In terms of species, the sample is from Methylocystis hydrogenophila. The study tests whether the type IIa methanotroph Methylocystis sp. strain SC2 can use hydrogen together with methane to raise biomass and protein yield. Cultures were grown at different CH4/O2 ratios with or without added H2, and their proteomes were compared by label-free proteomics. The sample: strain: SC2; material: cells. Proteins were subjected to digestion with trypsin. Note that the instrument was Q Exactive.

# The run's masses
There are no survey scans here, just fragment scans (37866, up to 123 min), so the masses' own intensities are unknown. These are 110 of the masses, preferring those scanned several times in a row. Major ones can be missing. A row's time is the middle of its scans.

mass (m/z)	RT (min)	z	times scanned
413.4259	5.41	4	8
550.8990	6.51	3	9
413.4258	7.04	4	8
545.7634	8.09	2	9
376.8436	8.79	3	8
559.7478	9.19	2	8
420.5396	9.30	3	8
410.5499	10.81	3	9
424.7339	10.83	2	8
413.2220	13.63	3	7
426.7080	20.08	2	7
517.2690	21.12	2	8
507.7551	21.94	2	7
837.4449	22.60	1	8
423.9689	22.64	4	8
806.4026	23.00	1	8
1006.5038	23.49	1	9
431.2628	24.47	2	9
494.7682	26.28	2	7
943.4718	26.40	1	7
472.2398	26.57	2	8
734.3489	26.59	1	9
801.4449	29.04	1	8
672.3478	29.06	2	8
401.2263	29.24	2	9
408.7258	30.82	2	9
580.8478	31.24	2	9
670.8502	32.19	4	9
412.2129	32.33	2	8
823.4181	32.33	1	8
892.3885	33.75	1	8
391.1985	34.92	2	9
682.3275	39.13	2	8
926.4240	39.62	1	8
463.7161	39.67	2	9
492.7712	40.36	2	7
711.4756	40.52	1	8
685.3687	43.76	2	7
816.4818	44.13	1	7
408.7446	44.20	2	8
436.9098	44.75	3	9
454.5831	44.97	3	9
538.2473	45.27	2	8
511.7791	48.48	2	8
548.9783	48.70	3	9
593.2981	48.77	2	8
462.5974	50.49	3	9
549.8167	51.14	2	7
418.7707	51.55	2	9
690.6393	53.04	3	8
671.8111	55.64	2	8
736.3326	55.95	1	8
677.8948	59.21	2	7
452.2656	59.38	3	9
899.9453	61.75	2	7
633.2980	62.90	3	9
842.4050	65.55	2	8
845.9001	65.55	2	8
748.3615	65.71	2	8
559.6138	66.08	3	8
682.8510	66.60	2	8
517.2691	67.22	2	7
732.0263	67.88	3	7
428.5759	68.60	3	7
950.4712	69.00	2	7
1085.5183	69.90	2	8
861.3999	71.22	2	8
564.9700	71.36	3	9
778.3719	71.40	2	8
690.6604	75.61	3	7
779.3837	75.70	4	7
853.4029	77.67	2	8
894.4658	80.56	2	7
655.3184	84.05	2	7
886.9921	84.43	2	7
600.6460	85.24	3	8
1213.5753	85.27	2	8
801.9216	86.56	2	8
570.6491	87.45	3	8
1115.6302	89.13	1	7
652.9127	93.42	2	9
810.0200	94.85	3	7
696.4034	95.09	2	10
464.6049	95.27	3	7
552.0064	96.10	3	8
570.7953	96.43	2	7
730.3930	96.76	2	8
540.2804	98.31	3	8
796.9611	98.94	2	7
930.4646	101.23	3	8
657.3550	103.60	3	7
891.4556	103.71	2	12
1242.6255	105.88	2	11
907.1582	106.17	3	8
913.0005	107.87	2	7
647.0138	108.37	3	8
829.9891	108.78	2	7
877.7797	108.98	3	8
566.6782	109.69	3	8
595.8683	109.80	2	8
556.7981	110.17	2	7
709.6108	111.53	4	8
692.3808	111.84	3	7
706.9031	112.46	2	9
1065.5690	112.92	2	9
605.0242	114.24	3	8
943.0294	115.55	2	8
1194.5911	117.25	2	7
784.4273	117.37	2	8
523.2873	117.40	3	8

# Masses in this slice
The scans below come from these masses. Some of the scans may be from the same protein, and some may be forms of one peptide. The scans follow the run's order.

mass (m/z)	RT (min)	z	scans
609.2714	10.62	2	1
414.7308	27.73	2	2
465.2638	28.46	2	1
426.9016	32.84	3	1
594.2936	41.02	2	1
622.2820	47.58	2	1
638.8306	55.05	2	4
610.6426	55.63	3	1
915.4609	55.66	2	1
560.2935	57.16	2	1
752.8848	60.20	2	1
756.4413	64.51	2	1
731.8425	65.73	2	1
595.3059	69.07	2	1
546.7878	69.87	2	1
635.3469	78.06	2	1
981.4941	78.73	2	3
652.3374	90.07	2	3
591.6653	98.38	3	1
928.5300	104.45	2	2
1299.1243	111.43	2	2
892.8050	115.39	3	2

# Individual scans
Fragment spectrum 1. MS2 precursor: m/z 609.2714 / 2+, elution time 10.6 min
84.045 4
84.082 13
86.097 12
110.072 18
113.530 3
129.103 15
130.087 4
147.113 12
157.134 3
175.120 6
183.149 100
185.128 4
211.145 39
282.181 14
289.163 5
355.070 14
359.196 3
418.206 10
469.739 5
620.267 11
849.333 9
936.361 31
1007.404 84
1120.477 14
Annotation: none made
Rank 1: unidentified

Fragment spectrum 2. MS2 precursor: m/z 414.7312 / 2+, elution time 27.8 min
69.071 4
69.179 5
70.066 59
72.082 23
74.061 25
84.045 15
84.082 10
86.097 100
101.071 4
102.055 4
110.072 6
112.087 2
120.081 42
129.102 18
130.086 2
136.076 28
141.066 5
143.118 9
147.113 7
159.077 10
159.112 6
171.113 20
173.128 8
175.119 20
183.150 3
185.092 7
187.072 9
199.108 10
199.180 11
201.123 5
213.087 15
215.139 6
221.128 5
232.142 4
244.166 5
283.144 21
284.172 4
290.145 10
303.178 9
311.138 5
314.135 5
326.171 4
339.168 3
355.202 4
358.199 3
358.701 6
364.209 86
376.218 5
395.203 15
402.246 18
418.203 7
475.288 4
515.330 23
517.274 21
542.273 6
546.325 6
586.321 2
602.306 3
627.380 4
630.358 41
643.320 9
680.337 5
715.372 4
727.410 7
Annotation: 70.07 = Imm-P, 72.08 = Imm-V, 74.06 = a1, 84.05 = Imm-Q-NH3, 86.10 = Imm-L/I, 101.07 = Imm-Q, 112.09 = Imm-R-NH3, 171.11 = a2, 175.12 = y1, 185.09 = internal PD-CO, 199.11 = b2, 213.09 = internal PD, 303.18 = y2, 314.14 = b3, 326.17 = internal PDL, 355.20 = y6-H2O²⁺, 364.21 = y6²⁺, 402.25 = y3, 515.33 = y4, 630.36 = y5, 727.41 = y6
Rank 1: TPDLVQR
Reliability: confident
Alternative assignments: none close

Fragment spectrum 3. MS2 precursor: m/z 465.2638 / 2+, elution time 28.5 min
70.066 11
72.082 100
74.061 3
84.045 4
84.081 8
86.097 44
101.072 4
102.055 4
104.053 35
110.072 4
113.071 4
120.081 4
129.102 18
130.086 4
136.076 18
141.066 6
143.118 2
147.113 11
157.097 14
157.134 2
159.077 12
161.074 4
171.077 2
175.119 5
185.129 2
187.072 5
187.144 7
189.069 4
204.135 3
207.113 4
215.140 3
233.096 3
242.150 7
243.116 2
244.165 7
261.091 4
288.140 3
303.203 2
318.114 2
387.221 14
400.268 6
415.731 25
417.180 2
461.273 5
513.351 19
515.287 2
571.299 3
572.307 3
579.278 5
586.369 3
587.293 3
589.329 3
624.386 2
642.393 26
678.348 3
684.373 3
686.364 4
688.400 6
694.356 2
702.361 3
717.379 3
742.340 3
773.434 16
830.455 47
Annotation: 70.07 = Imm-P, 72.08 = Imm-V, 84.05 = Imm-E-H2O, 84.08 = Imm-K-NH3, 86.10 = Imm-L/I, 102.06 = Imm-E, 104.05 = Imm-M, 129.10 = a2, 130.09 = y1-NH3, 147.11 = y1, 157.10 = b2, 161.07 = internal GM-CO, 189.07 = internal GM, 233.10 = internal ME-CO, 244.17 = y2, 261.09 = internal ME, 288.14 = b3, 318.11 = internal GME, 387.22 = y6²⁺, 400.27 = y3, 415.73 = y7²⁺, 417.18 = b4, 513.35 = y4, 624.39 = y5-H2O, 642.39 = y5, 686.36 = b6, 773.43 = y6, 830.46 = y7
Rank 1: VGMELRPK
Reliability: confident
Alternative assignments: none close

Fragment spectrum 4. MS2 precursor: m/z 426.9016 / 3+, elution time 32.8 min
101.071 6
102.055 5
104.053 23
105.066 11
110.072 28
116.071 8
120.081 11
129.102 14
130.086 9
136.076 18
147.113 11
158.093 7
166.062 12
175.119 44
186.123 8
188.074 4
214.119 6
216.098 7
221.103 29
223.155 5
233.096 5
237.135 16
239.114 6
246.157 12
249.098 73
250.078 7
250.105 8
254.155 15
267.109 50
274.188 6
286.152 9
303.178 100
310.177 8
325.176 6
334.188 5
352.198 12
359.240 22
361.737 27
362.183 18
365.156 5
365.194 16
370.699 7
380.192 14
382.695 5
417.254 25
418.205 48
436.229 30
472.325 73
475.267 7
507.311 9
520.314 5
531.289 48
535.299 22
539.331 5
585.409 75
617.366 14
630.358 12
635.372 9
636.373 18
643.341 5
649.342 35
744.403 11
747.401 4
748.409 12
Annotation: 101.07 = Imm-Q, 110.07 = Imm-H, 158.09 = y1-NH3, 175.12 = y1, 237.14 = b2, 286.15 = y2-NH3, 303.18 = y2, 325.18 = b6²⁺, 365.19 = b3, 418.21 = y3, 436.23 = b4, 531.29 = y4, 535.30 = b5, 630.36 = y5, 649.34 = b6, 744.40 = y6, 748.41 = b7
Rank 1: VHQAVNVLDQR
Reliability: confident
Alternative assignments: none close

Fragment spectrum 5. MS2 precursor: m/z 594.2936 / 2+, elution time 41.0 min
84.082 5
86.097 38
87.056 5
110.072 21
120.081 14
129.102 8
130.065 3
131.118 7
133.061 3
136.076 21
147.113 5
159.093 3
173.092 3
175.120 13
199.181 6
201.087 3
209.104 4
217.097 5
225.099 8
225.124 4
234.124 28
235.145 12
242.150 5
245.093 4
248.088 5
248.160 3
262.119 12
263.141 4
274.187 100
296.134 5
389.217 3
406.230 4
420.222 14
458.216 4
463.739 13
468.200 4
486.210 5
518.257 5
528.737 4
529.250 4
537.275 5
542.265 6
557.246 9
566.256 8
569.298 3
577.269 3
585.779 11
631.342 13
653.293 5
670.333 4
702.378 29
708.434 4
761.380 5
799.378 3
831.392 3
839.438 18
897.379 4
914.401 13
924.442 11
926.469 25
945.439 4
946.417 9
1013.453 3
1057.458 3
Annotation: 86.10 = Imm-L/I, 87.06 = a1, 110.07 = Imm-H, 120.08 = Imm-F, 175.12 = y1, 209.10 = internal HA, 225.10 = internal SH, 234.12 = a2, 245.09 = b2-NH3, 262.12 = b2, 274.19 = y2, 296.13 = internal SHA, 389.22 = y3, 420.22 = y7²⁺, 458.22 = a4, 463.74 = y8²⁺, 468.20 = b4-H2O, 486.21 = b4, 518.26 = y4, 529.25 = a5, 537.28 = y9²⁺, 557.25 = b5, 585.78 = precursor-NH3²⁺, 631.34 = y5, 670.33 = b6, 702.38 = y6, 799.38 = b7, 839.44 = y7, 897.38 = b8-NH3, 914.40 = b8, 926.47 = y8
Rank 1: NFSHALEDVR
Reliability: confident
Alternative assignments: none close

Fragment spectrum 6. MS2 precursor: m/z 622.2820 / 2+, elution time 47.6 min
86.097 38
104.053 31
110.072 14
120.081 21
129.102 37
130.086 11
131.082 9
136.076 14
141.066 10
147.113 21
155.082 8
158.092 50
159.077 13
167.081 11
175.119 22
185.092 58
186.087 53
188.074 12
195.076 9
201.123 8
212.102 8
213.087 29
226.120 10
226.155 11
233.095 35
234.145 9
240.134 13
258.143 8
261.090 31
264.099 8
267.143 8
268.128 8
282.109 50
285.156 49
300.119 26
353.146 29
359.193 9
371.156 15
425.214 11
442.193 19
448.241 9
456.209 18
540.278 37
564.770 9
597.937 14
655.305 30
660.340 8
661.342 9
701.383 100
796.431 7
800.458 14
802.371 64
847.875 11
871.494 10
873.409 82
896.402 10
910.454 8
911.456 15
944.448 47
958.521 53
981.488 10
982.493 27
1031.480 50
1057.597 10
Annotation: 120.08 = Imm-F, 131.08 = internal SA-CO, 136.08 = Imm-Y, 141.07 = internal SA-H2O, 158.09 = y1-NH3, 159.08 = internal SA, 175.12 = y1, 185.09 = a2, 195.08 = b2-H2O, 213.09 = b2, 282.11 = b3-H2O, 300.12 = b3, 353.15 = b4-H2O, 371.16 = b4, 442.19 = b5, 540.28 = y4, 564.77 = y10²⁺, 655.31 = y5, 802.37 = y6, 873.41 = y7, 944.45 = y8, 1031.48 = y9
Rank 1: DPSAAFDYTTR
Reliability: confident
Alternative assignments: none close

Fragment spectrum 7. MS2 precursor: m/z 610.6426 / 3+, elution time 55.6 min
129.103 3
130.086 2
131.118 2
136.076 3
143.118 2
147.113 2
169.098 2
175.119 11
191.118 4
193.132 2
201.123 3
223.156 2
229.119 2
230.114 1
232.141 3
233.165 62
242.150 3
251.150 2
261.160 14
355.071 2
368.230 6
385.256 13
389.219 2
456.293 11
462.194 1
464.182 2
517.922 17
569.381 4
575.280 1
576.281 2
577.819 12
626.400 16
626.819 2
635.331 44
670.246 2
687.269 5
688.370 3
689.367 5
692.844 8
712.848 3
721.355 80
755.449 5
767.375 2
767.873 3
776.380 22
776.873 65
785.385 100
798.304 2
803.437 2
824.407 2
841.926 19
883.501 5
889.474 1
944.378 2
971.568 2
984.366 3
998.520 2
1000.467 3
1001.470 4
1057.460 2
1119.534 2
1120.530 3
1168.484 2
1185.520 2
Annotation: 169.10 = internal AP, 175.12 = y1, 193.13 = y3²⁺, 233.17 = a2, 242.15 = internal LQ, 261.16 = b2, 368.23 = y3-NH3, 385.26 = y3, 389.22 = b3, 456.29 = y4, 569.38 = y5, 577.82 = y10²⁺, 626.40 = y6, 626.82 = y11-NH3²⁺, 635.33 = y11²⁺, 692.84 = y12²⁺, 712.85 = y13-NH3²⁺, 721.36 = y13²⁺, 755.45 = y7, 776.38 = y14-H2O²⁺, 776.87 = y14-NH3²⁺, 785.39 = y14²⁺, 841.93 = y15²⁺, 883.50 = y8, 998.52 = y9
Rank 1: FLQGDDRDQEGLAPLR
Reliability: confident
Alternative assignments: none close

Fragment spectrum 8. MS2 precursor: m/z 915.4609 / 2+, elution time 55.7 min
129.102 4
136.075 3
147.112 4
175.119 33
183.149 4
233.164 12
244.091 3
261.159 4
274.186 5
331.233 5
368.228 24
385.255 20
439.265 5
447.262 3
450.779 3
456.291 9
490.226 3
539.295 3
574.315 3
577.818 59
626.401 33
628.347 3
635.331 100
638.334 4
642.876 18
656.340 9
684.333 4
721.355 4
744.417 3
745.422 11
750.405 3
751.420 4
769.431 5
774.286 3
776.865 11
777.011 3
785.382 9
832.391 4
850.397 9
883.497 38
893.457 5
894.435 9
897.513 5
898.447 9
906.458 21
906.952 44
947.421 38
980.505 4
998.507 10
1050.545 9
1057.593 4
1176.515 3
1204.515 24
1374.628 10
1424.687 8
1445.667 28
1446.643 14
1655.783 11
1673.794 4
The same neutral mass as scan 7, at another charge and at about the same time. Recurring here: scan 7's y3, y4, y6, y8, y10²⁺, y11²⁺, y13²⁺ and y14²⁺.
Annotation: 175.12 = y1, 233.16 = a2, 244.09 = internal DQ, 261.16 = b2, 368.23 = y3-NH3, 385.26 = y3, 439.27 = y4-NH3, 456.29 = y4, 577.82 = y10²⁺, 626.40 = y6, 635.33 = y11²⁺, 684.33 = y12-NH3²⁺, 721.36 = y13²⁺, 776.87 = y14-NH3²⁺, 785.38 = y14²⁺, 832.39 = b7, 883.50 = y8, 906.46 = precursor-H2O²⁺, 906.95 = precursor-NH3²⁺, 947.42 = b8, 980.51 = y9-H2O, 1204.52 = b10, 1374.63 = b12, 1424.69 = y13-NH3, 1445.67 = b13, 1655.78 = b15
Rank 1: FLQGDDRDQEGLAPLR
Reliability: confident
Alternative assignments: none close

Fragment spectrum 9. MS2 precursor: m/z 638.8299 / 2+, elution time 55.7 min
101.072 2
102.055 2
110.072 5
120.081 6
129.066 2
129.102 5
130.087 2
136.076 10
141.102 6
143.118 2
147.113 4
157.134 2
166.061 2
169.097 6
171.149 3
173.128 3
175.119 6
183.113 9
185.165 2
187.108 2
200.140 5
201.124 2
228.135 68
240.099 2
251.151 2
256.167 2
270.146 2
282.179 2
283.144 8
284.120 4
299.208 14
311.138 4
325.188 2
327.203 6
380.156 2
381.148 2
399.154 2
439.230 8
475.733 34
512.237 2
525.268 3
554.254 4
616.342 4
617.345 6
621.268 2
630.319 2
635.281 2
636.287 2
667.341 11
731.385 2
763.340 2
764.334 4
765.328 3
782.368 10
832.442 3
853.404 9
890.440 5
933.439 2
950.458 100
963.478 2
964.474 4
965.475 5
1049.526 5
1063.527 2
Annotation: 101.07 = a2, 129.07 = b2, 136.08 = Imm-Y, 141.10 = internal PA-CO, 169.10 = internal PA, 175.12 = y1, 200.14 = a3, 228.14 = b3, 256.17 = internal GVV, 299.21 = a4, 327.20 = b4, 439.23 = y3, 475.73 = y8²⁺, 512.24 = internal PAN[Deamidated]ID, 525.27 = y9²⁺, 554.25 = y4, 630.32 = precursor-NH3²⁺, 667.34 = y5, 782.37 = y6, 853.40 = y7, 933.44 = y8-NH3, 950.46 = y8, 1049.53 = y9
Rank 1: AGVVPAN[Deamidated]IDYTR
Reliability: confident
Alternative assignments: none close

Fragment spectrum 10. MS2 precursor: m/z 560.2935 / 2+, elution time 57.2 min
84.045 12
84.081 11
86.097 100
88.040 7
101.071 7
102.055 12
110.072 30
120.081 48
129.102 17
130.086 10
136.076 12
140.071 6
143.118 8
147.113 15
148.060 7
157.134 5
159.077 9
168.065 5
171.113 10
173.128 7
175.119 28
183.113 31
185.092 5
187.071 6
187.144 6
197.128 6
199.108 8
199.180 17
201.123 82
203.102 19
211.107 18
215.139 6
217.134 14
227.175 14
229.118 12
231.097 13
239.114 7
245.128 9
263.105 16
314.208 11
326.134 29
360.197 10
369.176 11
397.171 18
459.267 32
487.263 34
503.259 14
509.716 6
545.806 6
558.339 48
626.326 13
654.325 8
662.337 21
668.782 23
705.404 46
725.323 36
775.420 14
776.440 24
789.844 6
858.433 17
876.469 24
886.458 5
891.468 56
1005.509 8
Annotation: 84.05 = Imm-E-H2O, 88.04 = Imm-D, 102.06 = a1, 120.08 = Imm-F, 143.12 = internal AV-CO, 159.08 = internal DA-CO, 171.11 = internal AV, 175.12 = y1, 187.07 = internal DA, 201.12 = a2, 211.11 = b2-H2O, 229.12 = b2, 326.13 = b3-H2O, 397.17 = b4-H2O, 459.27 = y4, 487.26 = y9-NH3²⁺, 558.34 = y5, 705.40 = y6, 776.44 = y7, 891.47 = y8
Rank 1: EVDAFVNAVR
Reliability: confident
Alternative assignments: none close

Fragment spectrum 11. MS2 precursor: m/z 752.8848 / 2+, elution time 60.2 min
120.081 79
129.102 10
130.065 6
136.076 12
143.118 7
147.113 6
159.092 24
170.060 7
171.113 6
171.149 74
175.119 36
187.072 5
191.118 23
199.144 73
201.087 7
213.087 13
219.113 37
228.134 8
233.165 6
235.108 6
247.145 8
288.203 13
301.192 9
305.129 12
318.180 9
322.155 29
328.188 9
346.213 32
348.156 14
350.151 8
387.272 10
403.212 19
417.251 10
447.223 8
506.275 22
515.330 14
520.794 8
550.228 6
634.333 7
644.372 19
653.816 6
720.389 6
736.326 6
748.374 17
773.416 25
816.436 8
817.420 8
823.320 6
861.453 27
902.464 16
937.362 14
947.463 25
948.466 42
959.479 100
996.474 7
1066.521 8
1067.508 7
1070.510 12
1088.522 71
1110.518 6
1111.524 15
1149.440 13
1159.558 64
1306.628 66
Annotation: 120.08 = Imm-F, 171.15 = a2, 175.12 = y1, 187.07 = internal EG, 191.12 = internal FA-CO, 199.14 = b2, 201.09 = internal AE, 219.11 = internal FA, 228.13 = internal QV, 247.15 = internal VF, 288.20 = y2, 318.18 = internal VFA, 346.21 = b3, 348.16 = internal FAE, 387.27 = y3, 417.25 = b4, 447.22 = internal VFAE, 515.33 = y4, 644.37 = y5, 653.82 = y11²⁺, 773.42 = y6, 902.46 = y7, 959.48 = y8, 1070.51 = y9-H2O, 1088.52 = y9, 1159.56 = y10, 1306.63 = y11
Rank 1: VVFAEGEEEQVIR
Reliability: confident
Alternative assignments: none close

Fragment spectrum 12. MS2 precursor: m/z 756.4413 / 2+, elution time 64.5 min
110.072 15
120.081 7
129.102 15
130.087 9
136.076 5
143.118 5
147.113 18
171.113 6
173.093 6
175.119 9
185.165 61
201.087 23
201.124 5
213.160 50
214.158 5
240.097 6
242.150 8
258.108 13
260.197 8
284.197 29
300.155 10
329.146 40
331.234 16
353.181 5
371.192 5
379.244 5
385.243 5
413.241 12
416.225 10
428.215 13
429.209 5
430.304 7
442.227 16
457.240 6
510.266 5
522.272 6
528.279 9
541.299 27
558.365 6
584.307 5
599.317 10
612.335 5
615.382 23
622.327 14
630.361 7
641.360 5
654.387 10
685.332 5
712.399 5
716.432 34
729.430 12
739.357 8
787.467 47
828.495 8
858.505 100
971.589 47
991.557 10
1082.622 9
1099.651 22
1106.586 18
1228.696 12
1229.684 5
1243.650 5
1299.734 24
Annotation: 129.10 = y1-H2O, 130.09 = y1-NH3, 143.12 = internal VA-CO, 147.11 = y1, 171.11 = internal VA, 173.09 = internal AT, 185.17 = a2, 201.09 = internal AE, 213.16 = b2, 214.16 = internal QI-CO, 240.10 = internal EQ-H2O, 242.15 = internal QI, 258.11 = internal EQ, 260.20 = y2, 284.20 = b3, 300.16 = internal VAE, 329.15 = internal AEQ, 331.23 = y3, 353.18 = internal EQI-H2O, 371.19 = internal EQI, 385.24 = a4, 413.24 = b4, 428.22 = internal VAEQ, 430.30 = y4, 442.23 = internal AEQI, 541.30 = b5, 558.37 = y6, 615.38 = y7, 641.36 = y14-H2O²⁺, 654.39 = b6, 716.43 = y8, 787.47 = y9, 858.51 = y10, 971.59 = y11, 1082.62 = y12-NH3, 1099.65 = y12, 1228.70 = y13, 1299.73 = y14
Rank 1: IVAEQIAATGGAVAIK
Reliability: confident
Alternative assignments: none close

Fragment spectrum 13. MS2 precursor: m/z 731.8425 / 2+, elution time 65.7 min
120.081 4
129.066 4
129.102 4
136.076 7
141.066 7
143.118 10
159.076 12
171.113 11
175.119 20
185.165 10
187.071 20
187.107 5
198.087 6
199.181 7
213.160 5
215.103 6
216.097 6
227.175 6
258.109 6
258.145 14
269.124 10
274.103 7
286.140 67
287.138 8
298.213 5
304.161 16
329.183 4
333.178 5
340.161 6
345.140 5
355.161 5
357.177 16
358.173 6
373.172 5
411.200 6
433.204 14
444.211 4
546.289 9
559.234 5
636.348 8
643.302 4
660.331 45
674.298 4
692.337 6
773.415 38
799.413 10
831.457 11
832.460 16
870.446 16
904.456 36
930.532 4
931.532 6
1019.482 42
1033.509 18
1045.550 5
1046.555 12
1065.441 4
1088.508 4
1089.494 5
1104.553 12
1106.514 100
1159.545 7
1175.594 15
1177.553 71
Annotation: none made
Rank 1: no reliable match

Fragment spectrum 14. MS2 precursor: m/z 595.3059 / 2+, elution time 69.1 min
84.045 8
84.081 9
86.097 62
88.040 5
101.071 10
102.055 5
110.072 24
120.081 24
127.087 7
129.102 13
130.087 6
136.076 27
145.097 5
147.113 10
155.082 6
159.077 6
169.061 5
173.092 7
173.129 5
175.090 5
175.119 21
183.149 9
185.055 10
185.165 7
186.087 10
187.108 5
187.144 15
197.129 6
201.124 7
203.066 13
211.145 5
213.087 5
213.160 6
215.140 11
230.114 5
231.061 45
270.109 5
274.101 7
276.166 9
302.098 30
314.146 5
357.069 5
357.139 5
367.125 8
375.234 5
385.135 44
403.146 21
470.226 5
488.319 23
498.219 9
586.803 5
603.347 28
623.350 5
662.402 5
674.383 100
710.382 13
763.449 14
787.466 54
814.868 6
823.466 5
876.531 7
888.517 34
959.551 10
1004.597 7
Annotation: 86.10 = Imm-L/I, 88.04 = a1, 145.10 = internal AT-CO, 155.08 = internal AT-H2O, 173.09 = internal AT, 173.13 = internal VT-CO, 175.12 = y1, 185.17 = internal LV-CO, 187.14 = internal TI-CO, 197.13 = internal TI-H2O, 201.12 = internal VT, 203.07 = a2, 213.16 = internal LV, 215.14 = internal TI, 231.06 = b2, 274.10 = a3, 276.17 = y2, 302.10 = b3, 375.23 = y3, 385.14 = b4-H2O, 403.15 = b4, 488.32 = y4, 498.22 = b5-H2O, 603.35 = y5, 674.38 = y6, 787.47 = y7, 888.52 = y8, 959.55 = y9
Rank 1: DDATIADLVTR
Reliability: confident
Alternative assignments: none close

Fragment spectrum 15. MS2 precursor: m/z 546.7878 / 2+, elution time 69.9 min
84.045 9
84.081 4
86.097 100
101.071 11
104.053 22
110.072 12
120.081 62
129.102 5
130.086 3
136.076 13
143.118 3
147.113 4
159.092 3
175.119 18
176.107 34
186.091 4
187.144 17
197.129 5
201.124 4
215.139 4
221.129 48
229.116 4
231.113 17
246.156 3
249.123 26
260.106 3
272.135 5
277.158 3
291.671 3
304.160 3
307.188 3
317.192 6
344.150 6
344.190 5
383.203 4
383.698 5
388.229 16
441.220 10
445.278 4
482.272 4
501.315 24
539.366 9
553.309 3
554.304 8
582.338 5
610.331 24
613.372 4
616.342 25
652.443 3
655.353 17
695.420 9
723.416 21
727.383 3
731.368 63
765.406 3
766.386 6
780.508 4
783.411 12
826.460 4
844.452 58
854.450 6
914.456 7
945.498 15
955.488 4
Annotation: 86.10 = Imm-L/I, 120.08 = Imm-F, 175.12 = y1, 187.14 = internal TI-CO, 197.13 = internal TI-H2O, 201.12 = internal ID-CO, 215.14 = internal TI, 221.13 = a2, 229.12 = internal ID, 231.11 = b2-H2O, 246.16 = y2, 249.12 = b2, 317.19 = y3, 388.23 = y4, 501.32 = y5, 616.34 = y6, 731.37 = y7, 844.45 = y8, 945.50 = y9
Rank 1: FTIDDIAAAR
Reliability: possible
Alternative assignments: FTIDDLAAAR, possible
Mass alone cannot separate the I and L versions.
Likely co-fragmented peptide: RDPIAGLMQTIHER, 3+, precursor 546.29. Ions: 272.14 = b2, 304.16 = y2, 441.22 = y3, 482.27 = b4, 553.31 = b5, 554.30 = y4, 610.33 = b6, 655.35 = y5, 723.42 = b7, 783.41 = y6, 854.45 = b8, 914.46 = y7

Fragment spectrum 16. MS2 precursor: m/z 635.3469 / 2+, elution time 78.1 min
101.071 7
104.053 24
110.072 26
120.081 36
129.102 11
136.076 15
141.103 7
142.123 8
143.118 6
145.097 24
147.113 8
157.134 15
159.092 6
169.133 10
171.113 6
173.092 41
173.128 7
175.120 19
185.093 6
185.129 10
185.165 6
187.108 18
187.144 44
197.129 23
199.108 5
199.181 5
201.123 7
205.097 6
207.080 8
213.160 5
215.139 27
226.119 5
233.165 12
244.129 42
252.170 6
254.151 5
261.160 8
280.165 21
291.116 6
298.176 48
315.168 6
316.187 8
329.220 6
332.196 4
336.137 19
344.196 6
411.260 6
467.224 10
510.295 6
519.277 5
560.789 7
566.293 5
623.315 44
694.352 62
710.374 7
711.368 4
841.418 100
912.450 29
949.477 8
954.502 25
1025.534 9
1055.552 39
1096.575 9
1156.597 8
Annotation: 120.08 = Imm-F, 136.08 = Imm-Y, 175.12 = y1, 187.14 = a2, 197.13 = b2-H2O, 215.14 = b2, 233.17 = internal LF-CO, 261.16 = internal LF, 298.18 = b3-H2O, 316.19 = b3, 332.20 = internal LFA, 411.26 = b4-H2O, 467.22 = y3, 519.28 = y9-H2O²⁺, 566.29 = y4, 623.32 = y5, 694.35 = y6, 841.42 = y7, 954.50 = y8, 1055.55 = y9, 1156.60 = y10
Rank 1: LTTLFAGVYER
Reliability: confident
Alternative assignments: none close

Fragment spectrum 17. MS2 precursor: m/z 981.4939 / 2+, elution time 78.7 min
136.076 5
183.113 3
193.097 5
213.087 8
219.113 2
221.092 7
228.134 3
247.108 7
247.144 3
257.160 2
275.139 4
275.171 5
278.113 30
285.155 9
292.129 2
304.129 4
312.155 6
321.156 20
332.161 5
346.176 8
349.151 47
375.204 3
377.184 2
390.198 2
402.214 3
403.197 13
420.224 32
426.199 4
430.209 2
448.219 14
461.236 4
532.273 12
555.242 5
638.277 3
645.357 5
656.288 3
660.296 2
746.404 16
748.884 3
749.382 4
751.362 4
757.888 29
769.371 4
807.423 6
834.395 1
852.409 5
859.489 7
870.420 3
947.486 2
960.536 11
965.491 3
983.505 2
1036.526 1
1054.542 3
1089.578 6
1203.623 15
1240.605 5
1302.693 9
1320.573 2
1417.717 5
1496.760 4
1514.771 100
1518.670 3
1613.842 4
Annotation: none made
Rank 1: no confident match

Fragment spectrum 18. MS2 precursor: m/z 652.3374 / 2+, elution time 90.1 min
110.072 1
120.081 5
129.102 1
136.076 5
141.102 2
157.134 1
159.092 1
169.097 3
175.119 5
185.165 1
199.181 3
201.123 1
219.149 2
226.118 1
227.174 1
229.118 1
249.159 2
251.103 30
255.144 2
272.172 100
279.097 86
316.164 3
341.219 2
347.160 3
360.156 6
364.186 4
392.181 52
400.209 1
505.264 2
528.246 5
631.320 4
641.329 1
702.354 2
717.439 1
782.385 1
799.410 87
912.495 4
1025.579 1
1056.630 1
Annotation: 120.08 = Imm-F, 136.08 = Imm-Y, 141.10 = internal PA-CO, 169.10 = internal PA, 175.12 = y1, 199.18 = internal II-CO, 227.17 = internal II, 251.10 = a2, 255.14 = y2-NH3, 272.17 = y2, 279.10 = b2, 316.16 = y5²⁺, 360.16 = internal PFD, 364.19 = a3, 392.18 = b3, 400.21 = y7²⁺, 505.26 = b4, 528.25 = internal PAPFD, 631.32 = y5, 702.35 = y6, 782.39 = y7-NH3, 799.41 = y7, 912.50 = y8, 1025.58 = y9
Rank 1: DYIIPAPFDPR
Reliability: possible
Alternative assignments: DYLIPAPFDPR, unlikely
Mass alone cannot separate the I and L versions.

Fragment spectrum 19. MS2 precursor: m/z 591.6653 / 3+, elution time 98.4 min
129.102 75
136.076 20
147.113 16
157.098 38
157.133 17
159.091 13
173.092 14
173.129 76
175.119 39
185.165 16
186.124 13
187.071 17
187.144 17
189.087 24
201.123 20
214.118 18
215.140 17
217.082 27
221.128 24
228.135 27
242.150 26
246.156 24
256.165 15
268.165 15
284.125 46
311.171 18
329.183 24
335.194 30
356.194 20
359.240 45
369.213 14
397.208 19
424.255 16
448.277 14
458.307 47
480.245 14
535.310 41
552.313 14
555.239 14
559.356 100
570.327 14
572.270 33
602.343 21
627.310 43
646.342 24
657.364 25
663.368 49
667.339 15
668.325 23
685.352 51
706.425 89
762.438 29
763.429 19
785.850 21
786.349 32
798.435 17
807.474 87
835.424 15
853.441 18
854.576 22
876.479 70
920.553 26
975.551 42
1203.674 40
Annotation: 129.10 = a2, 157.10 = b2, 173.09 = internal AT, 173.13 = internal TV-CO, 175.12 = y1, 187.07 = internal GE, 187.14 = internal TL-CO, 201.12 = internal TV, 215.14 = internal TL, 228.14 = b3, 242.15 = internal LQ, 246.16 = y2, 284.13 = internal PGE, 311.17 = b4-H2O, 329.18 = b4, 359.24 = y3, 397.21 = internal PGEI, 424.26 = b5-H2O, 458.31 = y4, 552.31 = b6-H2O, 559.36 = y5, 570.33 = b6, 602.34 = y11²⁺, 657.36 = y12-H2O²⁺, 706.43 = y6, 807.47 = y7, 835.42 = b9-H2O, 853.44 = b9, 920.55 = y8, 1203.67 = y11
Rank 1: GVATLQPGEITFTVLAR
Reliability: confident
Alternative assignments: none close

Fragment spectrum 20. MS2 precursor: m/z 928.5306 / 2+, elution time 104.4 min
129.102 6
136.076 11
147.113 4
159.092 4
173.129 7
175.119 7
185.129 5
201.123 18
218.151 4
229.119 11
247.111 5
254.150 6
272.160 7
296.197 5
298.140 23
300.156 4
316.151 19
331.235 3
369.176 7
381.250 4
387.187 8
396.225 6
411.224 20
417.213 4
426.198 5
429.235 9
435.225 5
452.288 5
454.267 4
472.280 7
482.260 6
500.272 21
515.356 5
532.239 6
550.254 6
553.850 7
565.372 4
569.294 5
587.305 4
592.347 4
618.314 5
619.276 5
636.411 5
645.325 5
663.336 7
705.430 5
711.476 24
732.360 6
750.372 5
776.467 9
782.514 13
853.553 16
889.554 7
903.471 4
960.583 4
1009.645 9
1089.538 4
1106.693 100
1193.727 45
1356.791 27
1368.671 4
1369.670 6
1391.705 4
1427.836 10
Annotation: 129.10 = y1-H2O, 136.08 = Imm-Y, 147.11 = y1, 185.13 = internal LA, 201.12 = a2, 218.15 = y2, 229.12 = b2, 254.15 = internal PGV, 272.16 = internal SLA, 298.14 = b3-H2O, 316.15 = b3, 331.24 = y3, 381.25 = internal APVL, 396.23 = internal PGVAA, 411.22 = b4-H2O, 429.24 = b4, 435.23 = internal SLAY, 472.28 = a5, 482.26 = b5-H2O, 500.27 = b5, 515.36 = y5, 553.85 = y12²⁺, 565.37 = internal PVLAIA, 645.33 = b6-H2O, 663.34 = b6, 711.48 = y7, 732.36 = b7-H2O, 750.37 = b7, 782.51 = y8, 853.55 = y9, 1009.65 = y11, 1106.69 = y12, 1193.73 = y13, 1356.79 = y14, 1427.84 = y15
Rank 1: DLSLAYSPGVAAPVLAIAK
Reliability: confident
Alternative assignments: none close

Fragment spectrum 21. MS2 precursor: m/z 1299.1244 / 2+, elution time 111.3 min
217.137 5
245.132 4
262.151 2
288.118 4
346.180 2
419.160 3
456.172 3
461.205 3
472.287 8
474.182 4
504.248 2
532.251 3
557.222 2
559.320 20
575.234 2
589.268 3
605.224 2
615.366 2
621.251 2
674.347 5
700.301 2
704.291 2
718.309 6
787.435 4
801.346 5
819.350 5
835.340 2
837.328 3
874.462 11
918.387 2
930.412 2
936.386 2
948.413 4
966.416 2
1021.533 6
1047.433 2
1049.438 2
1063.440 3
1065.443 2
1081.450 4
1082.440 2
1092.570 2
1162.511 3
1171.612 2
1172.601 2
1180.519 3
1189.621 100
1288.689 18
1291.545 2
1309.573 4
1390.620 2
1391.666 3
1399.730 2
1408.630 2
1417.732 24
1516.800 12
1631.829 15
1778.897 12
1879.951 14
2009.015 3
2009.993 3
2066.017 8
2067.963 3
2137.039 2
Annotation: none made
Rank 1: no confident match

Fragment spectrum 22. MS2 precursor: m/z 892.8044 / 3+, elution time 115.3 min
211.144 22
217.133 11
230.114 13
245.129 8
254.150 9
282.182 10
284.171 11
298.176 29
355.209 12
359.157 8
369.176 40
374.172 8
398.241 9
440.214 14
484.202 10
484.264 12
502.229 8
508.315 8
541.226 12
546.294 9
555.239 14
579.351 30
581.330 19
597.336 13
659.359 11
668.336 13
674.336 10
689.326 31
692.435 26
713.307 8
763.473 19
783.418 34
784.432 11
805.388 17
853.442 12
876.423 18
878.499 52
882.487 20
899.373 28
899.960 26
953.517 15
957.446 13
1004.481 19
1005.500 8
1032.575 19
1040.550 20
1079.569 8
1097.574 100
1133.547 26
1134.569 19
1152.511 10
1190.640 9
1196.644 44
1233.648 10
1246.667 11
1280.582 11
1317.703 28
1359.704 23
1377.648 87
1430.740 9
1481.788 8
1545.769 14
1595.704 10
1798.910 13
Annotation: none made
Rank 1: none found

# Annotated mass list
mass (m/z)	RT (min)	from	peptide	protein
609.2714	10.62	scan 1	unassigned	-
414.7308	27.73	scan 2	TPDLVQR	a variant or close relative of ABC transporter substrate-binding protein (A0ABX6EFQ4)
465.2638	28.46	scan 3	VGMELRPK	ABC transporter substrate-binding protein (A0ABX6EFQ4)
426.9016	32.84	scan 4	VHQAVNVLDQR	NADP-dependent malic enzyme (A0ABX6END0)
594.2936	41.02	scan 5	NFSHALEDVR	NADP-dependent malic enzyme (A0ABX6END0)
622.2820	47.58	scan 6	DPSAAFDYTTR	NADP-dependent malic enzyme (A0ABX6END0)
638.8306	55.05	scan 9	AGVVPAN[Deamidated]IDYTR	ABC transporter substrate-binding protein (A0ABX6EFQ4)
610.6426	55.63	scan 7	FLQGDDRDQEGLAPLR	PAS domain-containing protein (A0ABX6EGI6)
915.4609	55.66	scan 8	FLQGDDRDQEGLAPLR	PAS domain-containing protein (A0ABX6EGI6)
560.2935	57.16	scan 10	EVDAFVNAVR	NADP-dependent malic enzyme (A0ABX6END0)
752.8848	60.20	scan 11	VVFAEGEEEQVIR	NADP-dependent malic enzyme (A0ABX6END0)
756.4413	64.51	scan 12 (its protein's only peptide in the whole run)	IVAEQIAATGGAVAIK	SDR family NAD(P)-dependent oxidoreductase (A0A3G8M745) (rests on one peptide)
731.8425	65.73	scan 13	unassigned	-
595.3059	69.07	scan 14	DDATIADLVTR	Uncharacterized protein (A0ABX6EKR6)
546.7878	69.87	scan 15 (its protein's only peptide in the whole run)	FTIDDIAAAR (I or L uncertain)	DUF2157 domain-containing protein (A0ABX6EMZ0) (rests on one peptide)
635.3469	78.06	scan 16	LTTLFAGVYER	Uncharacterized protein (A0ABX6EKR6)
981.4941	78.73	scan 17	unassigned	-
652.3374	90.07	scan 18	DYIIPAPFDPR (I or L uncertain)	NADP-dependent malic enzyme (A0ABX6END0)
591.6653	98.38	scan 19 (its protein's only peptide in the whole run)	GVATLQPGEITFTVLAR	Pyruvoyl-dependent arginine decarboxylase AaxB (A0A3G8M6L2) (rests on one peptide)
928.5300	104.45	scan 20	DLSLAYSPGVAAPVLAIAK	NADP-dependent malic enzyme (A0ABX6END0)
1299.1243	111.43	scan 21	unassigned	-
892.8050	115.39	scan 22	unassigned	-

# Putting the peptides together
- Scans 2, 3 and 9: 3 peptides of ABC transporter substrate-binding protein (F7D13_03930, A0ABX6EFQ4, Methylocystis rosea) or of its close relatives.
- Scans 4, 5, 6, 10, 11, 18 and 20: 7 peptides of NADP-dependent malic enzyme (F7D13_09640, A0ABX6END0, Methylocystis rosea). These scans cover residues 44-73, 125-134, 386-396, 454-466, 566-575 and 654-664 of its 760 residues.
- Scans 14 and 16: 2 peptides of Uncharacterized protein (F7D13_10910, A0ABX6EKR6, Methylocystis rosea). These scans cover residues 62-72 and 102-112 of its 206 residues.